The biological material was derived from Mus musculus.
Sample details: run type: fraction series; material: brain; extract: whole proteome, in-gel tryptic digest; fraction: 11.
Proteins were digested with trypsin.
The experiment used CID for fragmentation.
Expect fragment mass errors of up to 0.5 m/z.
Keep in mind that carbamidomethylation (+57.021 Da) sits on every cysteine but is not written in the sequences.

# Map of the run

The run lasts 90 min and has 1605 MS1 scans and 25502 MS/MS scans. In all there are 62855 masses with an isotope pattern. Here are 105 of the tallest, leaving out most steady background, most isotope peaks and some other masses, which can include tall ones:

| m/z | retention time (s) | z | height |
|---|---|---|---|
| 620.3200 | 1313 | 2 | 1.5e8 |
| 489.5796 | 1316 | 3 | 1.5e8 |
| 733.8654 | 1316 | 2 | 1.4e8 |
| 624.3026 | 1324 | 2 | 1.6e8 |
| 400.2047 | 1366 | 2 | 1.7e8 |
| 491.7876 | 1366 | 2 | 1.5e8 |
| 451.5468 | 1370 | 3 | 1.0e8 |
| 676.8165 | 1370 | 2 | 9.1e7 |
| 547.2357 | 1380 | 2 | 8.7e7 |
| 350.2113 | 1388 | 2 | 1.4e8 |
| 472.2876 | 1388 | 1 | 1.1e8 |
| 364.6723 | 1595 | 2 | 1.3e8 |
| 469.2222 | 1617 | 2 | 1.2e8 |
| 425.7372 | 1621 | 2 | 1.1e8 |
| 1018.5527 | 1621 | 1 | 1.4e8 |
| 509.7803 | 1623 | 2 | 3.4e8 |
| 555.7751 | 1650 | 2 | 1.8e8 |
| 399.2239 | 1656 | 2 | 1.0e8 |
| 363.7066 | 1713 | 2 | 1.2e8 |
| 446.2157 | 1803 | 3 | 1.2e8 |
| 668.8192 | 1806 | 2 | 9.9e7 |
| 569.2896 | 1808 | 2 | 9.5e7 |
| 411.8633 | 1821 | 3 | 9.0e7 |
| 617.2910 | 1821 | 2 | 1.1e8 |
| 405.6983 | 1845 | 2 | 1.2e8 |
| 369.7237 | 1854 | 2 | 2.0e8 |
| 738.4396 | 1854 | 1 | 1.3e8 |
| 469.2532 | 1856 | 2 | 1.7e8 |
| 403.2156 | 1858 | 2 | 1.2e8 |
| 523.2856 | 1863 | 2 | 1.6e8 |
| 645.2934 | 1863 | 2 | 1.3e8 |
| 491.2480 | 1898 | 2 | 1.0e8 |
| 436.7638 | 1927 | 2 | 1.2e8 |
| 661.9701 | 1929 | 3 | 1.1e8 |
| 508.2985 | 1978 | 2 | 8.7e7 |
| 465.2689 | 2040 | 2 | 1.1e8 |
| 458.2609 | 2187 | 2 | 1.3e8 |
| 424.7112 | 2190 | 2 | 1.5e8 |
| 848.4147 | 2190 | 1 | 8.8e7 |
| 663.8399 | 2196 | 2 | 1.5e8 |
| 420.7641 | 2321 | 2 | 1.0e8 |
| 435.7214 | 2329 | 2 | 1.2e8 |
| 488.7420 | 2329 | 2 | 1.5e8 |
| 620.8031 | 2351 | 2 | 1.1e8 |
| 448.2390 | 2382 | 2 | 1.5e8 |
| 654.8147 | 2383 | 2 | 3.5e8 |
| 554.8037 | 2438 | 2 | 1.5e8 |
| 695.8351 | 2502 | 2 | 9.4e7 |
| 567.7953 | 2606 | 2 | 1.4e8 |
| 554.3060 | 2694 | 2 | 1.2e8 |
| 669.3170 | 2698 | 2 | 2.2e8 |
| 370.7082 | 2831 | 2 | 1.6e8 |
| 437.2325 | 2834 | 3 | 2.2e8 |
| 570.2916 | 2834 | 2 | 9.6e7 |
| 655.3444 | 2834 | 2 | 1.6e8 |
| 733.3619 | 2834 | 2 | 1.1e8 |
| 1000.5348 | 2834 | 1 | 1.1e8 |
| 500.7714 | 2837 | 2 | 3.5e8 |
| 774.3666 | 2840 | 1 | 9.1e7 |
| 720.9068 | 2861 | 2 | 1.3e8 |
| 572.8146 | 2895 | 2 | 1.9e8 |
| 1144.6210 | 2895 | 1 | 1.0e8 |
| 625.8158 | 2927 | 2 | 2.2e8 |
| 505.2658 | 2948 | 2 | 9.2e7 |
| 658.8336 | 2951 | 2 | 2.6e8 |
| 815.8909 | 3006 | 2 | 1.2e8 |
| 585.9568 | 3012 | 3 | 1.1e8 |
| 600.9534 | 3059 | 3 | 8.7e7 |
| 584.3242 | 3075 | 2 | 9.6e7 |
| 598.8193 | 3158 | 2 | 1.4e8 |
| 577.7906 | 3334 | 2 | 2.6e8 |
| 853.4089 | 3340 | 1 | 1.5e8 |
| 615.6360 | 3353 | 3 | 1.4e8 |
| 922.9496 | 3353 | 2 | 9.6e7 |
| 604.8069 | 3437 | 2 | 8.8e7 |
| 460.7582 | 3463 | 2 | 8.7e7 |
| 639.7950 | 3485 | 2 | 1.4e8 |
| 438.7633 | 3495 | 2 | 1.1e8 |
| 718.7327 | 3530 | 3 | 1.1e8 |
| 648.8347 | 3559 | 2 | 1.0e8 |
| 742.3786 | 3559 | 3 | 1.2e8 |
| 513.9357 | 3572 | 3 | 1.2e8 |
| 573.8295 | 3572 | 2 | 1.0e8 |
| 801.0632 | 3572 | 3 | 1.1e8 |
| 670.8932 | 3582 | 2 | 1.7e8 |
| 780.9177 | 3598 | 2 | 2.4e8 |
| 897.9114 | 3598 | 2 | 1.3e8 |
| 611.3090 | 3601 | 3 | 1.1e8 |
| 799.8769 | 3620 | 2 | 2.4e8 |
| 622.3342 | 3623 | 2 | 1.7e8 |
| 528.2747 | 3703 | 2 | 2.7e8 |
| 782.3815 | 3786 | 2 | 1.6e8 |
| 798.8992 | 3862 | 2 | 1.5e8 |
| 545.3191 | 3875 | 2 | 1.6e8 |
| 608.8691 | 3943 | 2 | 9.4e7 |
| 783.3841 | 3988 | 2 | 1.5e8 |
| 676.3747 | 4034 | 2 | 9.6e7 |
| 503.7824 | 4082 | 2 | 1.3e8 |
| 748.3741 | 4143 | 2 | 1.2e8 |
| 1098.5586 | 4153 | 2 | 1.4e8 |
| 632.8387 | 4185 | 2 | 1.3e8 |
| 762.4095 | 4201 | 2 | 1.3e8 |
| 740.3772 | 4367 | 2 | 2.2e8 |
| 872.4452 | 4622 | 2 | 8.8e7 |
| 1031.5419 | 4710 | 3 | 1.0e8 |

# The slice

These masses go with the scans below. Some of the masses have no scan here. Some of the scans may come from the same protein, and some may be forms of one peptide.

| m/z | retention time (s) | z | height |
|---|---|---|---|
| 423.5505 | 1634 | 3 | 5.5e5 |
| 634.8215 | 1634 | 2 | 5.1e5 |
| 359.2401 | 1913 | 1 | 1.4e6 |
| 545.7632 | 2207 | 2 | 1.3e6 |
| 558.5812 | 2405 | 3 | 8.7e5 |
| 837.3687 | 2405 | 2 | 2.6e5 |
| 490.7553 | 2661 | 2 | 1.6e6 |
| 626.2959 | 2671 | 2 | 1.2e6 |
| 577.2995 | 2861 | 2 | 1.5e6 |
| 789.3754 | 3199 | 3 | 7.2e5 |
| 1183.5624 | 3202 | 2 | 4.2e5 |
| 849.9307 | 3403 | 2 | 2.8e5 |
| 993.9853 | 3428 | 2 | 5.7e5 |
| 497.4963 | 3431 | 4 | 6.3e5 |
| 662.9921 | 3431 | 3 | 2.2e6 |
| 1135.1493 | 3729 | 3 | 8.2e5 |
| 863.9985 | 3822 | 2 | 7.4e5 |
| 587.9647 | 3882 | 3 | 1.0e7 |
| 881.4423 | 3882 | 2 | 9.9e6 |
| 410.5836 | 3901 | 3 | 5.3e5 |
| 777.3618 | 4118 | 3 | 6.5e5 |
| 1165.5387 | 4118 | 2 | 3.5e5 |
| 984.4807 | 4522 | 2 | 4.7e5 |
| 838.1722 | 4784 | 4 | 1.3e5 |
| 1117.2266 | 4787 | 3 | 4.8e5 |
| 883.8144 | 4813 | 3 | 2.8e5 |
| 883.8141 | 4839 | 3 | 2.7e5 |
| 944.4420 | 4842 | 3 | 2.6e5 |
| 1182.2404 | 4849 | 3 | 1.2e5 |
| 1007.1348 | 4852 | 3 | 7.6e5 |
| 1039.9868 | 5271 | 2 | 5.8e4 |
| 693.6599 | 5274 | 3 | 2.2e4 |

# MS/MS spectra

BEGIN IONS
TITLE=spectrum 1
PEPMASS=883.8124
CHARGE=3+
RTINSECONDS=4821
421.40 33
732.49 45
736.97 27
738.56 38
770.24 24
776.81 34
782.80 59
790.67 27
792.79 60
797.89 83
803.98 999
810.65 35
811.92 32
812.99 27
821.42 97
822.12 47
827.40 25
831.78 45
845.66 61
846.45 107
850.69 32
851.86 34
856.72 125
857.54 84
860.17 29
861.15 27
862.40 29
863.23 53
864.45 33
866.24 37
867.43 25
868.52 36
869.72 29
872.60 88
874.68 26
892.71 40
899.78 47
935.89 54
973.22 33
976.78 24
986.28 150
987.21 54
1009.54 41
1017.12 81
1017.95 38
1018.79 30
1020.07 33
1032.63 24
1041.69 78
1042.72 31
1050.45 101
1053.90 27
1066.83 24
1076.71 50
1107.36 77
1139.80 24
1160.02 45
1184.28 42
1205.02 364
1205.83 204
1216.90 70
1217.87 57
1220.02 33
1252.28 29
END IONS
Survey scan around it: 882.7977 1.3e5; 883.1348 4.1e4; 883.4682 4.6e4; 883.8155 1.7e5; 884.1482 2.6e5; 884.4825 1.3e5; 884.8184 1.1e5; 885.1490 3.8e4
Peptide: QIPVLQTNN(+0.98)GPSLM(+15.99)GLSTIATHLVK (confidence 55%); or QIPVLQTN(+0.98)NGPSLM(+15.99)GLSTIATHLVK (confidence 5%)
Source protein: Eukaryotic translation elongation factor 1 epsilon-1 (Eef1e1, Q9D1M4), if the peptide is right
Peak labels for the first candidate: y11 (1139.80), y16²⁺ (821.42), y19²⁺ (986.28), y20²⁺ (1050.45), y23²⁺ (1205.02), b9 (1009.54)

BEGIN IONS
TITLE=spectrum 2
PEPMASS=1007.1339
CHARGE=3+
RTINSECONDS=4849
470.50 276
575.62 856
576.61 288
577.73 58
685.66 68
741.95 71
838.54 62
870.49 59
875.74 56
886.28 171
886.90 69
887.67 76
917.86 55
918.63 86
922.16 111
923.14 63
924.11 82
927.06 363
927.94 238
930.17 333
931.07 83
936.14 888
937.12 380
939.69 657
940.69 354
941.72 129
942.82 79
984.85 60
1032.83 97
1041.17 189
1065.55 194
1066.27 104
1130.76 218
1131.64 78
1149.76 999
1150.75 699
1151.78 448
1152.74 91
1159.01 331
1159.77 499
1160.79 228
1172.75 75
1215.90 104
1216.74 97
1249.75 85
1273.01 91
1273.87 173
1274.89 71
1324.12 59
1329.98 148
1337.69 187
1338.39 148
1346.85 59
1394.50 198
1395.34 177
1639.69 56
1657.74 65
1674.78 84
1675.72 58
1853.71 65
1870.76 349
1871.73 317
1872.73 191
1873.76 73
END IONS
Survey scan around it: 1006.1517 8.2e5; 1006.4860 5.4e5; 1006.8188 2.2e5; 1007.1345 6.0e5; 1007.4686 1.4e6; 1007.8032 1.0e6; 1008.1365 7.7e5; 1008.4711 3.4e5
Peptide: TMLEDLGMDDEGDDDPVPLPNVNAAILK and a sodium ion in place of a proton (+21.982 Da), position not fixed by the fragments (confidence 40%)
Source protein: S-phase kinase-associated protein 1 (Skp1, Q9WTX5), if the peptide is right
Peak labels: y9 (939.69), y9²⁺ (470.50), y11 (1149.76), y11²⁺ (575.62), y14²⁺ (741.95), y21²⁺ (1130.76), y22²⁺ (1159.01), y23²⁺ (1215.90), y24²⁺ (1273.01), y25²⁺ (1337.69), b15 (1674.78), b16²⁺ (886.28), b17 (1870.76), b17²⁺ (936.14), b19²⁺ (1041.17), b25²⁺ (1324.12), b17-H2O²⁺ (927.06), y26²⁺ or a13 (1394.50), y9 iso1 (940.69), y11 iso1 (1150.75), b15 iso1 (1675.72), b17 iso1 (1871.73)

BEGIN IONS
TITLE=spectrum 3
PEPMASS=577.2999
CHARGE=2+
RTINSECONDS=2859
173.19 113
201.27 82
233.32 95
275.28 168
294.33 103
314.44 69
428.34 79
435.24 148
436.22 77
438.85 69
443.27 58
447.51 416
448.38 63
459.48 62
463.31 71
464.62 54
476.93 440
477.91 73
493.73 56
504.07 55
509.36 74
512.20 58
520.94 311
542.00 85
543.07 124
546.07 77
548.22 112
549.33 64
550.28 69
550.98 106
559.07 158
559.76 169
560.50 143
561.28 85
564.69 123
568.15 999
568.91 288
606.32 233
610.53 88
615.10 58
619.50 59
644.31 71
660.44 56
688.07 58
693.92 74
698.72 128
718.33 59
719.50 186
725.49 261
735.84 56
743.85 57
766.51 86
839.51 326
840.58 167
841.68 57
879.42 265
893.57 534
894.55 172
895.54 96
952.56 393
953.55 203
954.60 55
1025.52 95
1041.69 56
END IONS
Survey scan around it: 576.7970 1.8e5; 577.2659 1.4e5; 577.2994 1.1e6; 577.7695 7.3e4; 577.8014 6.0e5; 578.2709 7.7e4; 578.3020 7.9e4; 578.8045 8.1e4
Peptide: SLLNDTTNFK picked at isotope +1 (confidence 99%)
Source protein: DCN1-like protein 4 (Dcun1d4, Q8CCA0)
Peak labels: y2 (294.33), y4 (509.36), y5 (610.53), y6 (725.49), y7 (839.51), y8 (952.56), y8²⁺ (476.93), b2 (201.27), b3 (314.44), b4 (428.34), b6 (644.31), a2 (173.19), parent-H2O²⁺ (568.15), y7 iso1 (840.58), y8 iso1 (953.55)

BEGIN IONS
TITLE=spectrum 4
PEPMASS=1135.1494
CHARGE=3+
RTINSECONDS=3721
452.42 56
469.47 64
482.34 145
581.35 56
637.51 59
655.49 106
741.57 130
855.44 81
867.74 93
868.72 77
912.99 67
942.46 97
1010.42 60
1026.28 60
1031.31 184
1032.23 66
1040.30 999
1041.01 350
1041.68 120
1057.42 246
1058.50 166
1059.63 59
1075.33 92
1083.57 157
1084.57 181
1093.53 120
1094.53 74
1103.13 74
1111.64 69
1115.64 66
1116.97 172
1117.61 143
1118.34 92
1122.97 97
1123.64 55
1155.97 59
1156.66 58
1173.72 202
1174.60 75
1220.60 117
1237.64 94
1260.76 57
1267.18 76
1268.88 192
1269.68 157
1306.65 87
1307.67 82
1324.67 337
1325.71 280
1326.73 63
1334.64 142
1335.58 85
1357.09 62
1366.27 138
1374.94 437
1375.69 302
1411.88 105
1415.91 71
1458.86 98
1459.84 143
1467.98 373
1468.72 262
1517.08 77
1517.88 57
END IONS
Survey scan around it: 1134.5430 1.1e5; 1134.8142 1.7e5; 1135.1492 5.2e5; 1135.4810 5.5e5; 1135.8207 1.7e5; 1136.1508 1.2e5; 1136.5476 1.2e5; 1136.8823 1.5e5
Peptide: QAGLVGEPDPEGSSPGTSESWN(+0.98)YDSNCVFCR (confidence 45%); or QAGLVGEPDPEGSSPGTSESWNYDSNCVFCR picked at isotope +1 (confidence 40%)
Source protein: Adenosine 5'-monophosphoramidase HINT3 (Hint3, Q9CPS6)
Peak labels for the first candidate: y3 (482.34), y4 (581.35), y5 (741.57), y6 (855.44), y7 (942.46), y8 (1057.42), y14²⁺ (912.99), y17²⁺ (1040.30), y20²⁺ (1155.97), y22²⁺ (1268.88), y24²⁺ (1374.94), y26²⁺ (1467.98), b5 (469.47), b7 (655.49), b11 (1093.53), b13 (1237.64), b14 (1324.67), y24-H2O²⁺ (1366.27), b5-NH3 (452.42), b7-H2O (637.51), b14-H2O (1306.65), y9 or y21²⁺ (1220.60), y8 iso1 (1058.50), b11 iso1 (1094.53), b14 iso1 (1325.71)

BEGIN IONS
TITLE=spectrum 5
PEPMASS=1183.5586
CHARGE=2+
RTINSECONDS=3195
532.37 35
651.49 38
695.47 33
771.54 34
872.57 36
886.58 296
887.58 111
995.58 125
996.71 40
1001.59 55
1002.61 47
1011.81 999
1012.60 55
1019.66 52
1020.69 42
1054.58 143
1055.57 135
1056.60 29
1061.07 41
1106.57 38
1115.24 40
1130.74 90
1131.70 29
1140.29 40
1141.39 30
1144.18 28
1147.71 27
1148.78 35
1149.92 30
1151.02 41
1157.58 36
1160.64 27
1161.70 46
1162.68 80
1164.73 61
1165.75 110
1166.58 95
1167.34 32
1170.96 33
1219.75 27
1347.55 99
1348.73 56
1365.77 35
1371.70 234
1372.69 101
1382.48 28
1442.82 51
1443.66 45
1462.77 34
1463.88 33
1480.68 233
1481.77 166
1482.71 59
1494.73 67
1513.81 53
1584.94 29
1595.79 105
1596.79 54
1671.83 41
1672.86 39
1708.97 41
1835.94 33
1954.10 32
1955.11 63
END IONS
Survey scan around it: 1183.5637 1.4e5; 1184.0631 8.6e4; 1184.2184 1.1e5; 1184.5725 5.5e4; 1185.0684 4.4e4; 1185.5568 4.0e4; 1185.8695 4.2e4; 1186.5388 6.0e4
Peptide: HFQGTSITFSMQDGPEAGQTVK (confidence 99%)
Source protein: Bis(5'-adenosyl)-triphosphatase (Fhit, O89106)
Peak labels: y5 (532.37), y9 (886.58), y14 (1494.73), y15 (1595.79), y16 (1708.97), y19 (1954.10), y21²⁺ (1115.24), b7 (771.54), b8 (872.57), b9 (1019.66), b10 (1106.57), b12 (1365.77), b13 (1480.68), b11-H2O (1219.75), b13-H2O (1462.77), y13 or b12-H2O (1347.55), y9 iso1 (887.58), b9 iso1 (1020.69), b13-H2O iso1 (1463.88), b13 iso1 (1481.77), y15 iso1 (1596.79)

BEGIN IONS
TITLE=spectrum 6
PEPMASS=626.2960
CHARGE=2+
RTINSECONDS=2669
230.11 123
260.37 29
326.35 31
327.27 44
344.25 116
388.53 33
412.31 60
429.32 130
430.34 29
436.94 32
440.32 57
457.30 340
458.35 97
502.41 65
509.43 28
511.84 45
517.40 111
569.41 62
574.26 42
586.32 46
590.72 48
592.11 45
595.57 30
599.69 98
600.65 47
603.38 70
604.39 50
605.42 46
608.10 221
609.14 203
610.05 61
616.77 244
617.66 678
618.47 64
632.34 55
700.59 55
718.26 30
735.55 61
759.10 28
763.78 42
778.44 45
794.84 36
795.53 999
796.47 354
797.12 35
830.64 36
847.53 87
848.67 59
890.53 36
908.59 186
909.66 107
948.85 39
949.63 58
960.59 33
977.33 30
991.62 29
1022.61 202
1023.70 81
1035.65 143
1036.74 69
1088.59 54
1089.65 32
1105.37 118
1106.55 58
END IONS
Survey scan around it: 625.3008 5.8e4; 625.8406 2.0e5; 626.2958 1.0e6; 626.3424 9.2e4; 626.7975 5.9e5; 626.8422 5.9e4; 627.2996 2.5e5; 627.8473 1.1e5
Peptide: NDNIYDELQK (confidence 99%)
Source protein: Bis(5'-adenosyl)-triphosphatase (Fhit, O89106)
Peak labels: y4 (517.40), y5 (632.34), y6 (795.53), y7 (908.59), y8 (1022.61), y8²⁺ (511.84), y9²⁺ (569.41), b2 (230.11), b3 (344.25), b4 (457.30), y6-NH3 (778.44), y7-H2O (890.53), b3-NH3 (327.27), b4-NH3 (440.32), b5-NH3 (603.38), b7-NH3 (847.53), b9-NH3 (1088.59), a4 (429.32), parent-H2O²⁺ (617.66), b4 iso1 (458.35), y6 iso1 (796.47), b7-NH3 iso1 (848.67), y7 iso1 (909.66), y8 iso1 (1023.70), b9-NH3 iso1 (1089.65)

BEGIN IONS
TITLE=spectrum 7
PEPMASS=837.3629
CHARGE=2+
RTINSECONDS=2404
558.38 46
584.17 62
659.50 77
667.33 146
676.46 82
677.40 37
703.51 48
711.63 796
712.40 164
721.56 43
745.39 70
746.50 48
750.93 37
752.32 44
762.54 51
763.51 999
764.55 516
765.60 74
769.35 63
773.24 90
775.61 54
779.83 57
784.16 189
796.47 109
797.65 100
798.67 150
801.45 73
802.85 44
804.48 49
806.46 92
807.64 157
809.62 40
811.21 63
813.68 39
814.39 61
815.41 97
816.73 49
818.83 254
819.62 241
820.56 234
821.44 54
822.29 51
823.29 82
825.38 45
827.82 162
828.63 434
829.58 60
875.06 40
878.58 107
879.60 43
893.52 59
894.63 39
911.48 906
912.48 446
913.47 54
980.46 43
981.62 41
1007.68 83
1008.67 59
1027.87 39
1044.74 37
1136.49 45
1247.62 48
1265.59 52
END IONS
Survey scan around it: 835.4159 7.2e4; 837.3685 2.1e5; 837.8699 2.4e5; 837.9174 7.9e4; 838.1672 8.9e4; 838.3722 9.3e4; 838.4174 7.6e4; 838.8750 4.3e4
Peptide: HDREEEDSPAFWR (confidence 90%)
Source protein: Bis(5'-adenosyl)-triphosphatase (Fhit, O89106)
Peak labels: y5 (676.46), y6 (763.51), y7 (878.58), y8 (1007.68), y10 (1265.59), y11²⁺ (711.63), b5 (667.33), b6 (796.47), b7 (911.48), y5-NH3 (659.50), y10-H2O (1247.62), b7-H2O (893.52), b8-H2O (980.46), parent-H2O²⁺ (828.63), y5 iso1 (677.40), y6 iso1 (764.55), y7 iso1 (879.60), b7-H2O iso1 (894.63), b7 iso1 (912.48), y8 iso1 (1008.67)

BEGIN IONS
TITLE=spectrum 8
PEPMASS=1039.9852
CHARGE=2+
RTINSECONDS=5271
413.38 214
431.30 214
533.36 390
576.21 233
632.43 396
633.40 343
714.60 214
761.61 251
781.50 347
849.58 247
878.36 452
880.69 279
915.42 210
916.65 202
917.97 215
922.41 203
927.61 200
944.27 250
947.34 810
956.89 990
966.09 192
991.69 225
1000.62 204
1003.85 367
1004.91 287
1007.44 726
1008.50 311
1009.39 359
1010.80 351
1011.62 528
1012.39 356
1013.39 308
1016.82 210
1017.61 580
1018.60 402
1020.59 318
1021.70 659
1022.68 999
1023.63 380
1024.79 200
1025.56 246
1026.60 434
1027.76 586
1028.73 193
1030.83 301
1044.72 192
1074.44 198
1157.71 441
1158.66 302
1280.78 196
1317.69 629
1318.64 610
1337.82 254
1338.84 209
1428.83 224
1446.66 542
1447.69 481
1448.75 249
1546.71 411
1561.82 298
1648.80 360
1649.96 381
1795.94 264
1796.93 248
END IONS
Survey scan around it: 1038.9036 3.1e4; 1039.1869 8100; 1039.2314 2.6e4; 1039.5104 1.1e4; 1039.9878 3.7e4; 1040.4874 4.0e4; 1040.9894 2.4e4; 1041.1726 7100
Peptide: WPFSDECIPWEVWTVK (confidence 99%)
Source protein: Autophagy-related protein 101 (Atg101, Q9D8Z6)
Peak labels: y4 (533.36), y5 (632.43), y6 (761.61), y8 (1044.72), y9 (1157.71), y10 (1317.69), y11 (1446.66), y12 (1561.82), y12²⁺ (781.50), y13 (1648.80), y14 (1795.94), b3 (431.30), b7 (922.41), b12 (1546.71), y11-H2O (1428.83), b3-H2O (413.38), parent-H2O²⁺ (1030.83), y9 iso1 (1158.66), y13 iso1 (1649.96), y14 iso1 (1796.93)

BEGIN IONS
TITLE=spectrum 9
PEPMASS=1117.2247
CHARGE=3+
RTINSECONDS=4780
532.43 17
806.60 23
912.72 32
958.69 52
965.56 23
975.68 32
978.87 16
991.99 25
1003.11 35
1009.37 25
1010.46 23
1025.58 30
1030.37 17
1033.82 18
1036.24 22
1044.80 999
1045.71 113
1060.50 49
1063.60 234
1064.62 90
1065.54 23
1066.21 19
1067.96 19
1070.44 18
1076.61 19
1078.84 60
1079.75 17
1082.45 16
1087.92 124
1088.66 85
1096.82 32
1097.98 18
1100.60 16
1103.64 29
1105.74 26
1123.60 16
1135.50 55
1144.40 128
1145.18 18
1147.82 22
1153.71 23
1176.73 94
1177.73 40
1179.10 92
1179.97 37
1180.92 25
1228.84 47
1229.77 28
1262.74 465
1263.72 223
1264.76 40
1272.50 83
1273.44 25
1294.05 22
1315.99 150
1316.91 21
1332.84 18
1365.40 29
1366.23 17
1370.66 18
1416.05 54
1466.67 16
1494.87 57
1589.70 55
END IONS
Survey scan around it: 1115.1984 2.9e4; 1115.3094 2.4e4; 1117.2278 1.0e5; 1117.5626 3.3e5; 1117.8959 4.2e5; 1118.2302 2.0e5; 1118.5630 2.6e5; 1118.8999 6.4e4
Peptide: DFVGTTVSSVLRPGGDVSGWGVLPCPVAHTQGP (confidence 90%)
Source protein: LHFPL tetraspan subfamily member 4 protein (Lhfpl4, Q5U4E0)
Peak labels: y8 (806.60), y10 (1063.60), y11 (1176.73), y21²⁺ (1044.80), y23²⁺ (1179.10), y24²⁺ (1228.84), y25²⁺ (1272.50), y26²⁺ (1315.99), y27²⁺ (1365.40), y28²⁺ (1416.05), y30²⁺ (1494.87), b12 (1262.74), b22²⁺ (1087.92), b23²⁺ (1144.40), b31²⁺ (1589.70), b10-H2O (975.68), b11-H2O (1088.66), a10 (965.56), y10 iso1 (1064.62), y11 iso1 (1177.73), b12 iso1 (1263.72)

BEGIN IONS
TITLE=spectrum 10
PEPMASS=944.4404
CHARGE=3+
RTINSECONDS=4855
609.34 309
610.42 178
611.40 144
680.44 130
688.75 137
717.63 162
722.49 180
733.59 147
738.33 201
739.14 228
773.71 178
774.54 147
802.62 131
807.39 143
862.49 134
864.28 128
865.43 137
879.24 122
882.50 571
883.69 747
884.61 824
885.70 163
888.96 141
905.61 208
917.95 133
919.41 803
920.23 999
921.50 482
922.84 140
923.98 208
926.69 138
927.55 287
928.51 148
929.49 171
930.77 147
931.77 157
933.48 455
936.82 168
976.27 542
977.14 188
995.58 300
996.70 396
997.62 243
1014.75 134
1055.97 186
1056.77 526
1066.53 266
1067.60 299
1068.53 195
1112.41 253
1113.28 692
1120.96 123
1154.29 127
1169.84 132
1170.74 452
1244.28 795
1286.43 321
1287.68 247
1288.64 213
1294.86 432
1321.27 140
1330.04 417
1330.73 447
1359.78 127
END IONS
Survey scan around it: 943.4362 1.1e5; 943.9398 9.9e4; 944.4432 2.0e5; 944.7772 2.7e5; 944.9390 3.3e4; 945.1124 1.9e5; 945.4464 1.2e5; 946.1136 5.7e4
Peptide: RGEAIPEAAAMDYVAGYALCLDM(+15.99)TAR (confidence 90%)
Source protein: Oxaloacetate tautomerase FAHD1, mitochondrial (Fahd1, Q8R0F8)
Peak labels: y5 (609.34), y6 (722.49), y7 (882.50), y8 (995.58), y9 (1066.53), y11 (1286.43), y16²⁺ (933.48), b13²⁺ (688.75), b15²⁺ (773.71), b17²⁺ (883.69), b18²⁺ (919.41), b21²⁺ (1112.41), b22²⁺ (1169.84), y7-NH3 (865.43), b8-NH3 (807.39)

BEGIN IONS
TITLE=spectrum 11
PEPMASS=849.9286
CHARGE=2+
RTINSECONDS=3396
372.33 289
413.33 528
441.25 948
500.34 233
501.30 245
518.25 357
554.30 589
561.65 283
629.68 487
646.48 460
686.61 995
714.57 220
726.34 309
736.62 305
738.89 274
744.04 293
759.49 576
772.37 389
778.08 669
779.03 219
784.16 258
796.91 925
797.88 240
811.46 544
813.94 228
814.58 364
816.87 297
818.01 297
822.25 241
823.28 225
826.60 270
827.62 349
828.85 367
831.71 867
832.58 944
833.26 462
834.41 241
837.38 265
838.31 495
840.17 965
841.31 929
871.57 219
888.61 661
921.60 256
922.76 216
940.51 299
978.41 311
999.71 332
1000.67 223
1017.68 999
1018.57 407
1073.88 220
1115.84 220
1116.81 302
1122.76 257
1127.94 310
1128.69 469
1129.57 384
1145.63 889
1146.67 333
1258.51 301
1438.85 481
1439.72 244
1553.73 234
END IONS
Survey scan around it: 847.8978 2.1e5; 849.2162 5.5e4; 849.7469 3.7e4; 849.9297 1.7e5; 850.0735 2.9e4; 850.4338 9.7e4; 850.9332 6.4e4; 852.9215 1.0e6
Peptide: (-17.03)-QTDLLQEELKQENK (confidence 99%)
Source protein: LHFPL tetraspan subfamily member 4 protein (Lhfpl4, Q5U4E0)
Peak labels: y4 (518.25), y5 (646.48), y6 (759.49), y7 (888.61), y8 (1017.68), y9 (1145.63), y11²⁺ (686.61), y12²⁺ (744.04), b4 (441.25), b5 (554.30), b7 (811.46), b8 (940.51), b12 (1438.85), y3-H2O (372.33), y4-NH3 (501.30), y7-NH3 (871.57), y4-H2O or y8-H2O²⁺ (500.34), y8 iso1 (1018.57), y9 iso1 (1146.67), b12 iso1 (1439.72)

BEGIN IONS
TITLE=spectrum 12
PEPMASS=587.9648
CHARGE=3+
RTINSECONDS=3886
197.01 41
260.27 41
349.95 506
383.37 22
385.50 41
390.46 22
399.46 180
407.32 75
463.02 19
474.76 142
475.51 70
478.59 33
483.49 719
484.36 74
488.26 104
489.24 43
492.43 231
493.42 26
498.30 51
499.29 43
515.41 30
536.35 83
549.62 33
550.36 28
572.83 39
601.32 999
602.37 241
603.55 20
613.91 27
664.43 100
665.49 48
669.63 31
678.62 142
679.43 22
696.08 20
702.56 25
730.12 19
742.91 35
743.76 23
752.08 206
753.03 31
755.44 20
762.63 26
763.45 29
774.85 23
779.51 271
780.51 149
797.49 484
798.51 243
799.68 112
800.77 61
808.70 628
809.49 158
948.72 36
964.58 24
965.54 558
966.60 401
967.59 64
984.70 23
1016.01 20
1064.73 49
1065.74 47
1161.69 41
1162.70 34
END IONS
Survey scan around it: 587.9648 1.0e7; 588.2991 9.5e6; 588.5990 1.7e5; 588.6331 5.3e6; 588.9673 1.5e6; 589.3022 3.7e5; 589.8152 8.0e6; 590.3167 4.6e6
Peptide: RTDDIPVWDQEFLK (confidence 99%)
Source protein: S-phase kinase-associated protein 1 (Skp1, Q9WTX5)
Peak labels: y2 (260.27), y3 (407.32), y4 (536.35), y5 (664.43), y6 (779.51), y7 (965.54), y7²⁺ (483.49), y8 (1064.73), y9 (1161.69), b4 (488.26), b5 (601.32), b6²⁺ (349.95), b7 (797.49), b7²⁺ (399.46), b8²⁺ (492.43), b10²⁺ (613.91), b11²⁺ (678.62), b12²⁺ (752.08), b13²⁺ (808.70), b12-H2O²⁺ (742.91), b4 iso1 (489.24), b5 iso1 (602.37), y5 iso1 (665.49), y6 iso1 (780.51), b7 iso1 (798.51), y7 iso1 (966.60), y9 iso1 (1162.70)

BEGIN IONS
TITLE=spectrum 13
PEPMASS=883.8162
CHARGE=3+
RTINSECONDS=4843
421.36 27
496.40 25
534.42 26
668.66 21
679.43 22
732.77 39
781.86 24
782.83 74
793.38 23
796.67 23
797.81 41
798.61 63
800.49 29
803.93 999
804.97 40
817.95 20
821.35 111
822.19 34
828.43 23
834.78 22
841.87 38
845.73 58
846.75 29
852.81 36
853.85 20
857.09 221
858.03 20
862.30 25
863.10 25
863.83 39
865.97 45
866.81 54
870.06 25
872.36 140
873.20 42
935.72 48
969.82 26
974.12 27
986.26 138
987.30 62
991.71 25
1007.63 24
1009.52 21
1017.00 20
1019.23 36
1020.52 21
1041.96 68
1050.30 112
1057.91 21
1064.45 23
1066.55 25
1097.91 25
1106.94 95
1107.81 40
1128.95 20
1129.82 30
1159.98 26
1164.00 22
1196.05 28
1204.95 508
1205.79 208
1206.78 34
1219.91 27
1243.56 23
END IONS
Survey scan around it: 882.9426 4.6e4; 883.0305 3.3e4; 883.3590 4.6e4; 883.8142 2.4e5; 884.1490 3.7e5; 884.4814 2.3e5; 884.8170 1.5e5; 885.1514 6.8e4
Peptide: QIPVLQTNN(+0.98)GPSLM(+15.99)GLSTIATHLVK (confidence 85%); or QIPVLQTN(+0.98)NGPSLM(+15.99)GLSTIATHLVK (confidence 10%)
Source protein: Eukaryotic translation elongation factor 1 epsilon-1 (Eef1e1, Q9D1M4)
Peak labels for the first candidate: y16²⁺ (821.35), y19²⁺ (986.26), y20²⁺ (1050.30), y21²⁺ (1106.94), y23²⁺ (1204.95), y23³⁺ (803.93), b6 (679.43), b9 (1009.52), b10 (1066.55)

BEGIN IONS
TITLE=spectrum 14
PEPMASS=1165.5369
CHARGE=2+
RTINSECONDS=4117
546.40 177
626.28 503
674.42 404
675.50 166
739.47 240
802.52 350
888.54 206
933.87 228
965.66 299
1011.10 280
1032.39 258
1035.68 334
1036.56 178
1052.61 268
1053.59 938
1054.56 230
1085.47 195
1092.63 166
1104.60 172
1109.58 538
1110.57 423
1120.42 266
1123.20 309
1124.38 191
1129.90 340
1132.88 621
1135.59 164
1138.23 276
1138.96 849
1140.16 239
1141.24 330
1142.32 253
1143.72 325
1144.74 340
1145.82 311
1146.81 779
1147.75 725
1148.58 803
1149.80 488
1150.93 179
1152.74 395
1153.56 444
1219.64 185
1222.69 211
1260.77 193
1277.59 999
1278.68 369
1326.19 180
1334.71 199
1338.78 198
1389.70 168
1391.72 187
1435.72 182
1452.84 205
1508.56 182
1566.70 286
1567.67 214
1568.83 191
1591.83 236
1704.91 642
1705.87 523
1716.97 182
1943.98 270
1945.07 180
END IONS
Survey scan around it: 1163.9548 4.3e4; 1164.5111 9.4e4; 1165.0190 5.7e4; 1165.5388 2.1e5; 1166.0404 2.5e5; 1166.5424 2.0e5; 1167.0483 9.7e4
Peptide: RDDNICNFLEGGSLIGGSDYK (confidence 99%)
Source protein: AP-3 complex subunit sigma-2 (Ap3s2, Q8BSZ2)
Peak labels: y6 (626.28), y7 (739.47), y11 (1053.59), y16 (1716.97), y18 (1943.98), b7 (888.54), b8 (1035.68), b9 (1148.58), b10 (1277.59), b11 (1334.71), b12 (1391.72), b14 (1591.83), b15 (1704.91), b19²⁺ (1011.10), b20²⁺ (1092.63), y11 iso1 (1054.56), b10 iso1 (1278.68), b15 iso1 (1705.87), y18 iso1 (1945.07)

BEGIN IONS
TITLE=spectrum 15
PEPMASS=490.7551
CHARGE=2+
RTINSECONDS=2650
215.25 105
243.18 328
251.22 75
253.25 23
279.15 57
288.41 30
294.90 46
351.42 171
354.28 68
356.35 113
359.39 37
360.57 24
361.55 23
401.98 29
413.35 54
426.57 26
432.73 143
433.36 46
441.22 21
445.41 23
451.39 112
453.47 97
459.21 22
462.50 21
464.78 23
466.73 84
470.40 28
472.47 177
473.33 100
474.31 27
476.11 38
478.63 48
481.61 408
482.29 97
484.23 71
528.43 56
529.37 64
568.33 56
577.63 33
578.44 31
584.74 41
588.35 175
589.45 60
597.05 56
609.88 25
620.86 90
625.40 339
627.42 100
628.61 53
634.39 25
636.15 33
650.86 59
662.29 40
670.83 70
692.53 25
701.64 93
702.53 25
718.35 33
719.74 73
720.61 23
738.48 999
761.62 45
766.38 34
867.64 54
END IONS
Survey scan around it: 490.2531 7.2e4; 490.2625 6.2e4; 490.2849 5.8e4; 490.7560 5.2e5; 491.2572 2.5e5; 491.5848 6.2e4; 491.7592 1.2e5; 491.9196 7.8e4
Peptide: LEIGTEYR (confidence 80%); or DYLHYIR picked at isotope +1 (confidence 5%)
Source protein: Lipocalin/cytosolic fatty-acid binding domain-containing protein (Q9D0H8), if the peptide is right
Peak labels for the first candidate: y4 (568.33), y5 (625.40), y6 (738.48), b2 (243.18), b3 (356.35), b4 (413.35), a2 (215.25), parent-H2O²⁺ (481.61)

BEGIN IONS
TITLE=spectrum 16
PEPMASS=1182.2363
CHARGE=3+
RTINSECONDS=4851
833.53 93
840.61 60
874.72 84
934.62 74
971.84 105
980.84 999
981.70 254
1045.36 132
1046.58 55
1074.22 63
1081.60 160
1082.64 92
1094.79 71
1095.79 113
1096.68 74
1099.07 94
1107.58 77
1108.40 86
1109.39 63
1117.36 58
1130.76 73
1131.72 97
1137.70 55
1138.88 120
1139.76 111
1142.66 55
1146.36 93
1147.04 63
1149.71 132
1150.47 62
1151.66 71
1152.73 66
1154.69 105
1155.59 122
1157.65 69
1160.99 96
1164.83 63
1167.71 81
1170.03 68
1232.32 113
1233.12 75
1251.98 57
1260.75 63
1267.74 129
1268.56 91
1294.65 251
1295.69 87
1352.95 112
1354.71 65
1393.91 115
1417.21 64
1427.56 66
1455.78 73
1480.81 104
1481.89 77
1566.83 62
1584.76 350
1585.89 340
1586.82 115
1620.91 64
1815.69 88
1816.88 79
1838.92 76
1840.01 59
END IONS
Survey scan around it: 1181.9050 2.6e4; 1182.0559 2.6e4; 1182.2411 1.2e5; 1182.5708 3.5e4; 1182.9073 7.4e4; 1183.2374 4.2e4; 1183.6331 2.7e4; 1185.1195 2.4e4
Peptide: LGPDDTLQGQELSTEPDGPLSVNVFTSAEELER picked at isotope +1 (confidence 50%); or LGPDDTLQGQELSTEPDGPLSVN(+0.98)VFTSAEELER (confidence 15%)
Source protein: Protein eva-1 homolog B (Eva1b, Q8K2Y3), if the peptide is right
Peak labels for the first candidate: y7 (833.53), y8 (934.62), y9 (1081.60), y11 (1294.65), y12 (1393.91), y13 (1480.81), y16²⁺ (874.72), y18²⁺ (980.84), y19²⁺ (1045.36), y20²⁺ (1095.79), y25²⁺ (1352.95), b8 (840.61), b11 (1154.69), b12 (1267.74), b13 (1354.71), b14 (1455.78), b15 (1584.76), b24²⁺ (1232.32), b31²⁺ (1620.91), b15-H2O (1566.83), y9 iso1 (1082.64), b12 iso1 (1268.56), y11 iso1 (1295.69), y13 iso1 (1481.89), b15 iso1 (1585.89)

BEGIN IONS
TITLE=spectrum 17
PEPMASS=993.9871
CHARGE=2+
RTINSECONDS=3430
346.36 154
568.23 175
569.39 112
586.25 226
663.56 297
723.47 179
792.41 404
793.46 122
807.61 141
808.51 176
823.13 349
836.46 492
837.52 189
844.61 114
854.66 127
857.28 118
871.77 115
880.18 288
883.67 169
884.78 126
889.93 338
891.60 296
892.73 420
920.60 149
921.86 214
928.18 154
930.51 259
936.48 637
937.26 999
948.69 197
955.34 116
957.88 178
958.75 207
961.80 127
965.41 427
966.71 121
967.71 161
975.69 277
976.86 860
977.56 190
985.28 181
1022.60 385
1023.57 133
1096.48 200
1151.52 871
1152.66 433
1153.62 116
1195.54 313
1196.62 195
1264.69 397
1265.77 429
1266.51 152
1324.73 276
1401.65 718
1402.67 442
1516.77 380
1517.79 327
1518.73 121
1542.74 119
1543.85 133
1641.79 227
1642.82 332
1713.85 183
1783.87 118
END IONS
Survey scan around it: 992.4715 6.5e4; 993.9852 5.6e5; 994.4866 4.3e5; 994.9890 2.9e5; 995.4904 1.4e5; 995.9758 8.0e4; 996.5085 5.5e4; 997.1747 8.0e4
Peptide: DLNKDHIEMVESMVAAGK (confidence 99%)
Source protein: Adenosine 5'-monophosphoramidase HINT3 (Hint3, Q9CPS6)
Peak labels: y4 (346.36), y7 (663.56), y8 (792.41), y9 (891.60), y10 (1022.60), y11 (1151.52), y12 (1264.69), y13 (1401.65), y14 (1516.77), y15²⁺ (823.13), y16²⁺ (880.18), y17²⁺ (936.48), b5 (586.25), b6 (723.47), b7 (836.46), b8 (965.41), b9 (1096.48), b10 (1195.54), b11 (1324.73), b13 (1542.74), b14 (1641.79), b16 (1783.87), b16²⁺ (892.73), b5-H2O (568.23), a7 (808.51), parent-H2O²⁺ (985.28), y8 iso1 (793.46), b7 iso1 (837.52), y10 iso1 (1023.57), y11 iso1 (1152.66), b10 iso1 (1196.62), y13 iso1 (1402.67), y14 iso1 (1517.79), b13 iso1 (1543.85)

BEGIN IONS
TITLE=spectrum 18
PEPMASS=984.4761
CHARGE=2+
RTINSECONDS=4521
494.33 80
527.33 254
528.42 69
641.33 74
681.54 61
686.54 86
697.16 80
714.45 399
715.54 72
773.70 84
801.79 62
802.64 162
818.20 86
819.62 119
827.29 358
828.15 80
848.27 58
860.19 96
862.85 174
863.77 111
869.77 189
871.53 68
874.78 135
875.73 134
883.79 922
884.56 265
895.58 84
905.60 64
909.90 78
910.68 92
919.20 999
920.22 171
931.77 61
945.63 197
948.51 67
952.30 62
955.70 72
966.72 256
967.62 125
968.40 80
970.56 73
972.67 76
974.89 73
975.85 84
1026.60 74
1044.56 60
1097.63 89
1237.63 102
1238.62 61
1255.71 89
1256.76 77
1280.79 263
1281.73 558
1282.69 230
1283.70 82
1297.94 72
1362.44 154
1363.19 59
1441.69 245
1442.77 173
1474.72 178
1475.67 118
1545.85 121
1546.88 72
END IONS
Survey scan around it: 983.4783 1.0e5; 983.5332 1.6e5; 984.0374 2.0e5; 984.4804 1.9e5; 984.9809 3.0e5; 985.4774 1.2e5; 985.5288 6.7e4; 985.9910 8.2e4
Peptide: RGEAIPEAAAMDYVAGYAL (confidence 99%)
Source protein: Oxaloacetate tautomerase FAHD1, mitochondrial (Fahd1, Q8R0F8)
Peak labels: y5 (494.33), y8 (871.53), y14 (1441.69), b5 (527.33), b9 (895.58), b11 (1097.63), b14 (1474.72), b15 (1545.85), b17²⁺ (883.79), b18²⁺ (919.20), b10-H2O (948.51), b5 iso1 (528.42), y14 iso1 (1442.77), b14 iso1 (1475.67), b15 iso1 (1546.88)

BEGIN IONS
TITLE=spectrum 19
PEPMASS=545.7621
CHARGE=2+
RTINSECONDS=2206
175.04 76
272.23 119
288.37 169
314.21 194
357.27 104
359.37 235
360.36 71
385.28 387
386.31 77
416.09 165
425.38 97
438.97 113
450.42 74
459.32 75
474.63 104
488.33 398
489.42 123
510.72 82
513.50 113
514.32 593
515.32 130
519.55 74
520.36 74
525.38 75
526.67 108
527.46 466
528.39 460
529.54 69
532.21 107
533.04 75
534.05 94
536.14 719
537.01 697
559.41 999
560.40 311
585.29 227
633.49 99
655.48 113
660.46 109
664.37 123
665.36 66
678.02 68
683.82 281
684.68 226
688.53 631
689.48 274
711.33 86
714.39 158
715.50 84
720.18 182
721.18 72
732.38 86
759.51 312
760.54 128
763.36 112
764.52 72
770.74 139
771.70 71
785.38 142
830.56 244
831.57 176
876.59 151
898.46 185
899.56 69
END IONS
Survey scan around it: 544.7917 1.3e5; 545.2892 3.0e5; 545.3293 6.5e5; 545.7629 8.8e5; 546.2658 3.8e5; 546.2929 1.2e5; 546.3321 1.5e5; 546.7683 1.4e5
Peptide: EMAAEAEALR (confidence 99%)
Source protein: Bis(5'-adenosyl)-triphosphatase (Fhit, O89106)
Peak labels: y2 (288.37), y3 (359.37), y4 (488.33), y5 (559.41), y6 (688.53), y7 (759.51), y8 (830.56), y8²⁺ (416.09), b5 (532.21), b7 (732.38), b3-H2O (314.21), b4-H2O (385.28), b5-H2O (514.32), b6-H2O (585.29), b7-H2O (714.39), b8-H2O (785.38), b9-H2O (898.46), y3 iso1 (360.36), b4-H2O iso1 (386.31), y4 iso1 (489.42), b5-H2O iso1 (515.32), y5 iso1 (560.40), y6 iso1 (689.48), b7-H2O iso1 (715.50), y7 iso1 (760.54), b9-H2O iso1 (899.56)

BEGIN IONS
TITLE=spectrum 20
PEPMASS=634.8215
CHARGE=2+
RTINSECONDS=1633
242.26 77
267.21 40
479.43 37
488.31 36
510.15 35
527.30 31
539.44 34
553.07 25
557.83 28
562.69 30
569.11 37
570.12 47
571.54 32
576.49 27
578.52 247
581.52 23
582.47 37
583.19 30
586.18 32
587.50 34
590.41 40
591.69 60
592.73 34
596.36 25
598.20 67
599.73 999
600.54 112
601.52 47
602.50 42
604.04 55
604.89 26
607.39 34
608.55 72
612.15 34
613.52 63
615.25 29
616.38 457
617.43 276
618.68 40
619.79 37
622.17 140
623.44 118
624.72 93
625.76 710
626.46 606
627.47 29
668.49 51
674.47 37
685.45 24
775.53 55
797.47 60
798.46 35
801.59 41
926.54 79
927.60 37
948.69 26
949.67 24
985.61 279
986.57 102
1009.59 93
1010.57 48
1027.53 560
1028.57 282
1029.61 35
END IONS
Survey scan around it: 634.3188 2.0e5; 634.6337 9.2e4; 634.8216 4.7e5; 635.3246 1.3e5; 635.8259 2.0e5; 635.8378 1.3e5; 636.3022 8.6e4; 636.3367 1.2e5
Peptide: IKTEEEAFSSK (confidence 99%)
Source protein: DCN1-like protein 4 (Dcun1d4, Q8CCA0)
Peak labels: y5 (539.44), y6 (668.49), y7 (797.47), y8 (926.54), y9 (1027.53), y10²⁺ (578.52), b2 (242.26), b7 (801.59), b8 (948.69), y9-H2O (1009.59), parent-H2O²⁺ (625.76), y7 iso1 (798.46), y8 iso1 (927.60), y9 iso1 (1028.57)

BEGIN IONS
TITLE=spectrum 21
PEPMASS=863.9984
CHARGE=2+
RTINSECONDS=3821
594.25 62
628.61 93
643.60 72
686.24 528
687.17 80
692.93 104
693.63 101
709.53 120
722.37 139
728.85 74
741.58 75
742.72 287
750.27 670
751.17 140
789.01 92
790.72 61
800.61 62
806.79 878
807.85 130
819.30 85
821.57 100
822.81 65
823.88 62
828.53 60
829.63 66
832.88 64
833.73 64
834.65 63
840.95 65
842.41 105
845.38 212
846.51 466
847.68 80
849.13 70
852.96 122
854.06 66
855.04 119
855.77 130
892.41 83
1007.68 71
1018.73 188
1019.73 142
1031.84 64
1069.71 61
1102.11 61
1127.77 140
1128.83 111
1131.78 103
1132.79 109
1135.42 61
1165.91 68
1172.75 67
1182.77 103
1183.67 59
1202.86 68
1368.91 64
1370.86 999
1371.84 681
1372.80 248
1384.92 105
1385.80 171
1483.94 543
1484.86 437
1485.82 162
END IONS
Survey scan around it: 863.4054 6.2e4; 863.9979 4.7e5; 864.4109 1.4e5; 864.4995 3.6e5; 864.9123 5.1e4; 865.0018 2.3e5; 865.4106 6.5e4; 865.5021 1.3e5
Peptide: DIKPAALYHYLVVPK (confidence 99%)
Source protein: Adenosine 5'-monophosphoramidase HINT3 (Hint3, Q9CPS6)
Peak labels: y8 (1018.73), y9 (1131.78), y10 (1202.86), y12 (1370.86), y12²⁺ (686.24), y13²⁺ (750.27), y14²⁺ (806.79), b7 (709.53), b10 (1172.75), b12 (1384.92), b12²⁺ (692.93), b13 (1483.94), b13²⁺ (742.72), parent-H2O²⁺ (855.04), y8 iso1 (1019.73), y12 iso1 (1371.84), b13 iso1 (1484.86)

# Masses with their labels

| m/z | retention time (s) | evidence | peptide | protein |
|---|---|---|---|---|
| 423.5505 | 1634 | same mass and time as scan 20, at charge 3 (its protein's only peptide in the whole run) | IKTEEEAFSSK | Dcun1d4 (rests on one peptide) |
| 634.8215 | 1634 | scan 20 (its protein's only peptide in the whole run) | IKTEEEAFSSK | Dcun1d4 (rests on one peptide) |
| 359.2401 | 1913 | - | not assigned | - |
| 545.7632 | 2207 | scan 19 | EMAAEAEALR | Fhit |
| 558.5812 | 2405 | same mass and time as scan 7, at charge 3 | HDREEEDSPAFWR | Fhit |
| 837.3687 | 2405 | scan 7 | HDREEEDSPAFWR | Fhit |
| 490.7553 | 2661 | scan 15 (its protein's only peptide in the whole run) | LEIGTEYR (uncertain) | Lipocalin/cytosolic fatty-acid binding domain-containing protein (Q9D0H8), if the peptide is right (rests on one peptide) |
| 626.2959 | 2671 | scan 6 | NDNIYDELQK | Fhit |
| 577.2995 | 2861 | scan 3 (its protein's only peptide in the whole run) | SLLNDTTNFK picked at isotope +1 | Dcun1d4 (rests on one peptide) |
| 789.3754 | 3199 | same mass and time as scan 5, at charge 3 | HFQGTSITFSMQDGPEAGQTVK | Fhit |
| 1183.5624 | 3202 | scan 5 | HFQGTSITFSMQDGPEAGQTVK | Fhit |
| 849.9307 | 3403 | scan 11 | (-17.03)-QTDLLQEELKQENK | Lhfpl4 |
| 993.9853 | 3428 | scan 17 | DLNKDHIEMVESMVAAGK | Hint3 |
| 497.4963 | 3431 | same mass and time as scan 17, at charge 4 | DLNKDHIEMVESMVAAGK | Hint3 |
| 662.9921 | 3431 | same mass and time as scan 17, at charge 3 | DLNKDHIEMVESMVAAGK | Hint3 |
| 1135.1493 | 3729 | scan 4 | QAGLVGEPDPEGSSPGTSESWN(+0.98)YDSNCVFCR (uncertain) | Hint3 |
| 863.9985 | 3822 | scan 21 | DIKPAALYHYLVVPK | Hint3 |
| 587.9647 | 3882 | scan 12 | RTDDIPVWDQEFLK | Skp1 |
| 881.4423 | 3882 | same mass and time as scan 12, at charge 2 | RTDDIPVWDQEFLK | Skp1 |
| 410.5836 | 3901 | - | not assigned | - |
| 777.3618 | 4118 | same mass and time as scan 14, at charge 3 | RDDNICNFLEGGSLIGGSDYK | Ap3s2 |
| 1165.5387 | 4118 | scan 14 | RDDNICNFLEGGSLIGGSDYK | Ap3s2 |
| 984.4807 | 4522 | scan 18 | RGEAIPEAAAMDYVAGYAL | Fahd1 |
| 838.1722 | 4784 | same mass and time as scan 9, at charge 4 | DFVGTTVSSVLRPGGDVSGWGVLPCPVAHTQGP | Lhfpl4 |
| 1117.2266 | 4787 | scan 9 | DFVGTTVSSVLRPGGDVSGWGVLPCPVAHTQGP | Lhfpl4 |
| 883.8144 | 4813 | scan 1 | QIPVLQTNN(+0.98)GPSLM(+15.99)GLSTIATHLVK (uncertain) | Eef1e1, if the peptide is right |
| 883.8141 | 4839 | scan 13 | QIPVLQTNN(+0.98)GPSLM(+15.99)GLSTIATHLVK (site uncertain) | Eef1e1 |
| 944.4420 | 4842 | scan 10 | RGEAIPEAAAMDYVAGYALCLDM(+15.99)TAR | Fahd1 |
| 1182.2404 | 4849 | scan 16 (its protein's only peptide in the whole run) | LGPDDTLQGQELSTEPDGPLSVNVFTSAEELER picked at isotope +1 (only a guess) | Eva1b, if the peptide is right (rests on one peptide) |
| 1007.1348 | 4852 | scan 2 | TMLEDLGMDDEGDDDPVPLPNVNAAILK, carrying a sodium ion in place of a proton (+21.982 Da) at an undetermined site (only a guess) | Skp1, if the peptide is right |
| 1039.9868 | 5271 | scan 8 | WPFSDECIPWEVWTVK | Atg101 |
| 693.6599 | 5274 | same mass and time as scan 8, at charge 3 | WPFSDECIPWEVWTVK | Atg101 |

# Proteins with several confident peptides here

- Scans 3 and 20: 2 peptides of DCN1-like protein 4 (Dcun1d4, Q8CCA0). These scans cover residues 94-104 and 185-194 of its 292 residues.
- Scans 4, 17 and 21: 3 peptides of Adenosine 5'-monophosphoramidase HINT3 (Hint3, Q9CPS6). These scans cover residues 5-35, 59-73 and 81-98 of its 165 residues.
- Scans 5, 6, 7 and 19: 4 peptides of Bis(5'-adenosyl)-triphosphatase (Fhit, O89106). These scans cover residues 72-93, 110-132 and 136-145 of its 150 residues.
- Scans 9 and 11: 2 peptides of LHFPL tetraspan subfamily member 4 protein (Lhfpl4, Q5U4E0). These scans cover residues 201-247 of its 247 residues.
- Scans 10 and 18: 2 peptides of Oxaloacetate tautomerase FAHD1, mitochondrial (Fahd1, Q8R0F8). These scans cover residues 78-103 of its 221 residues.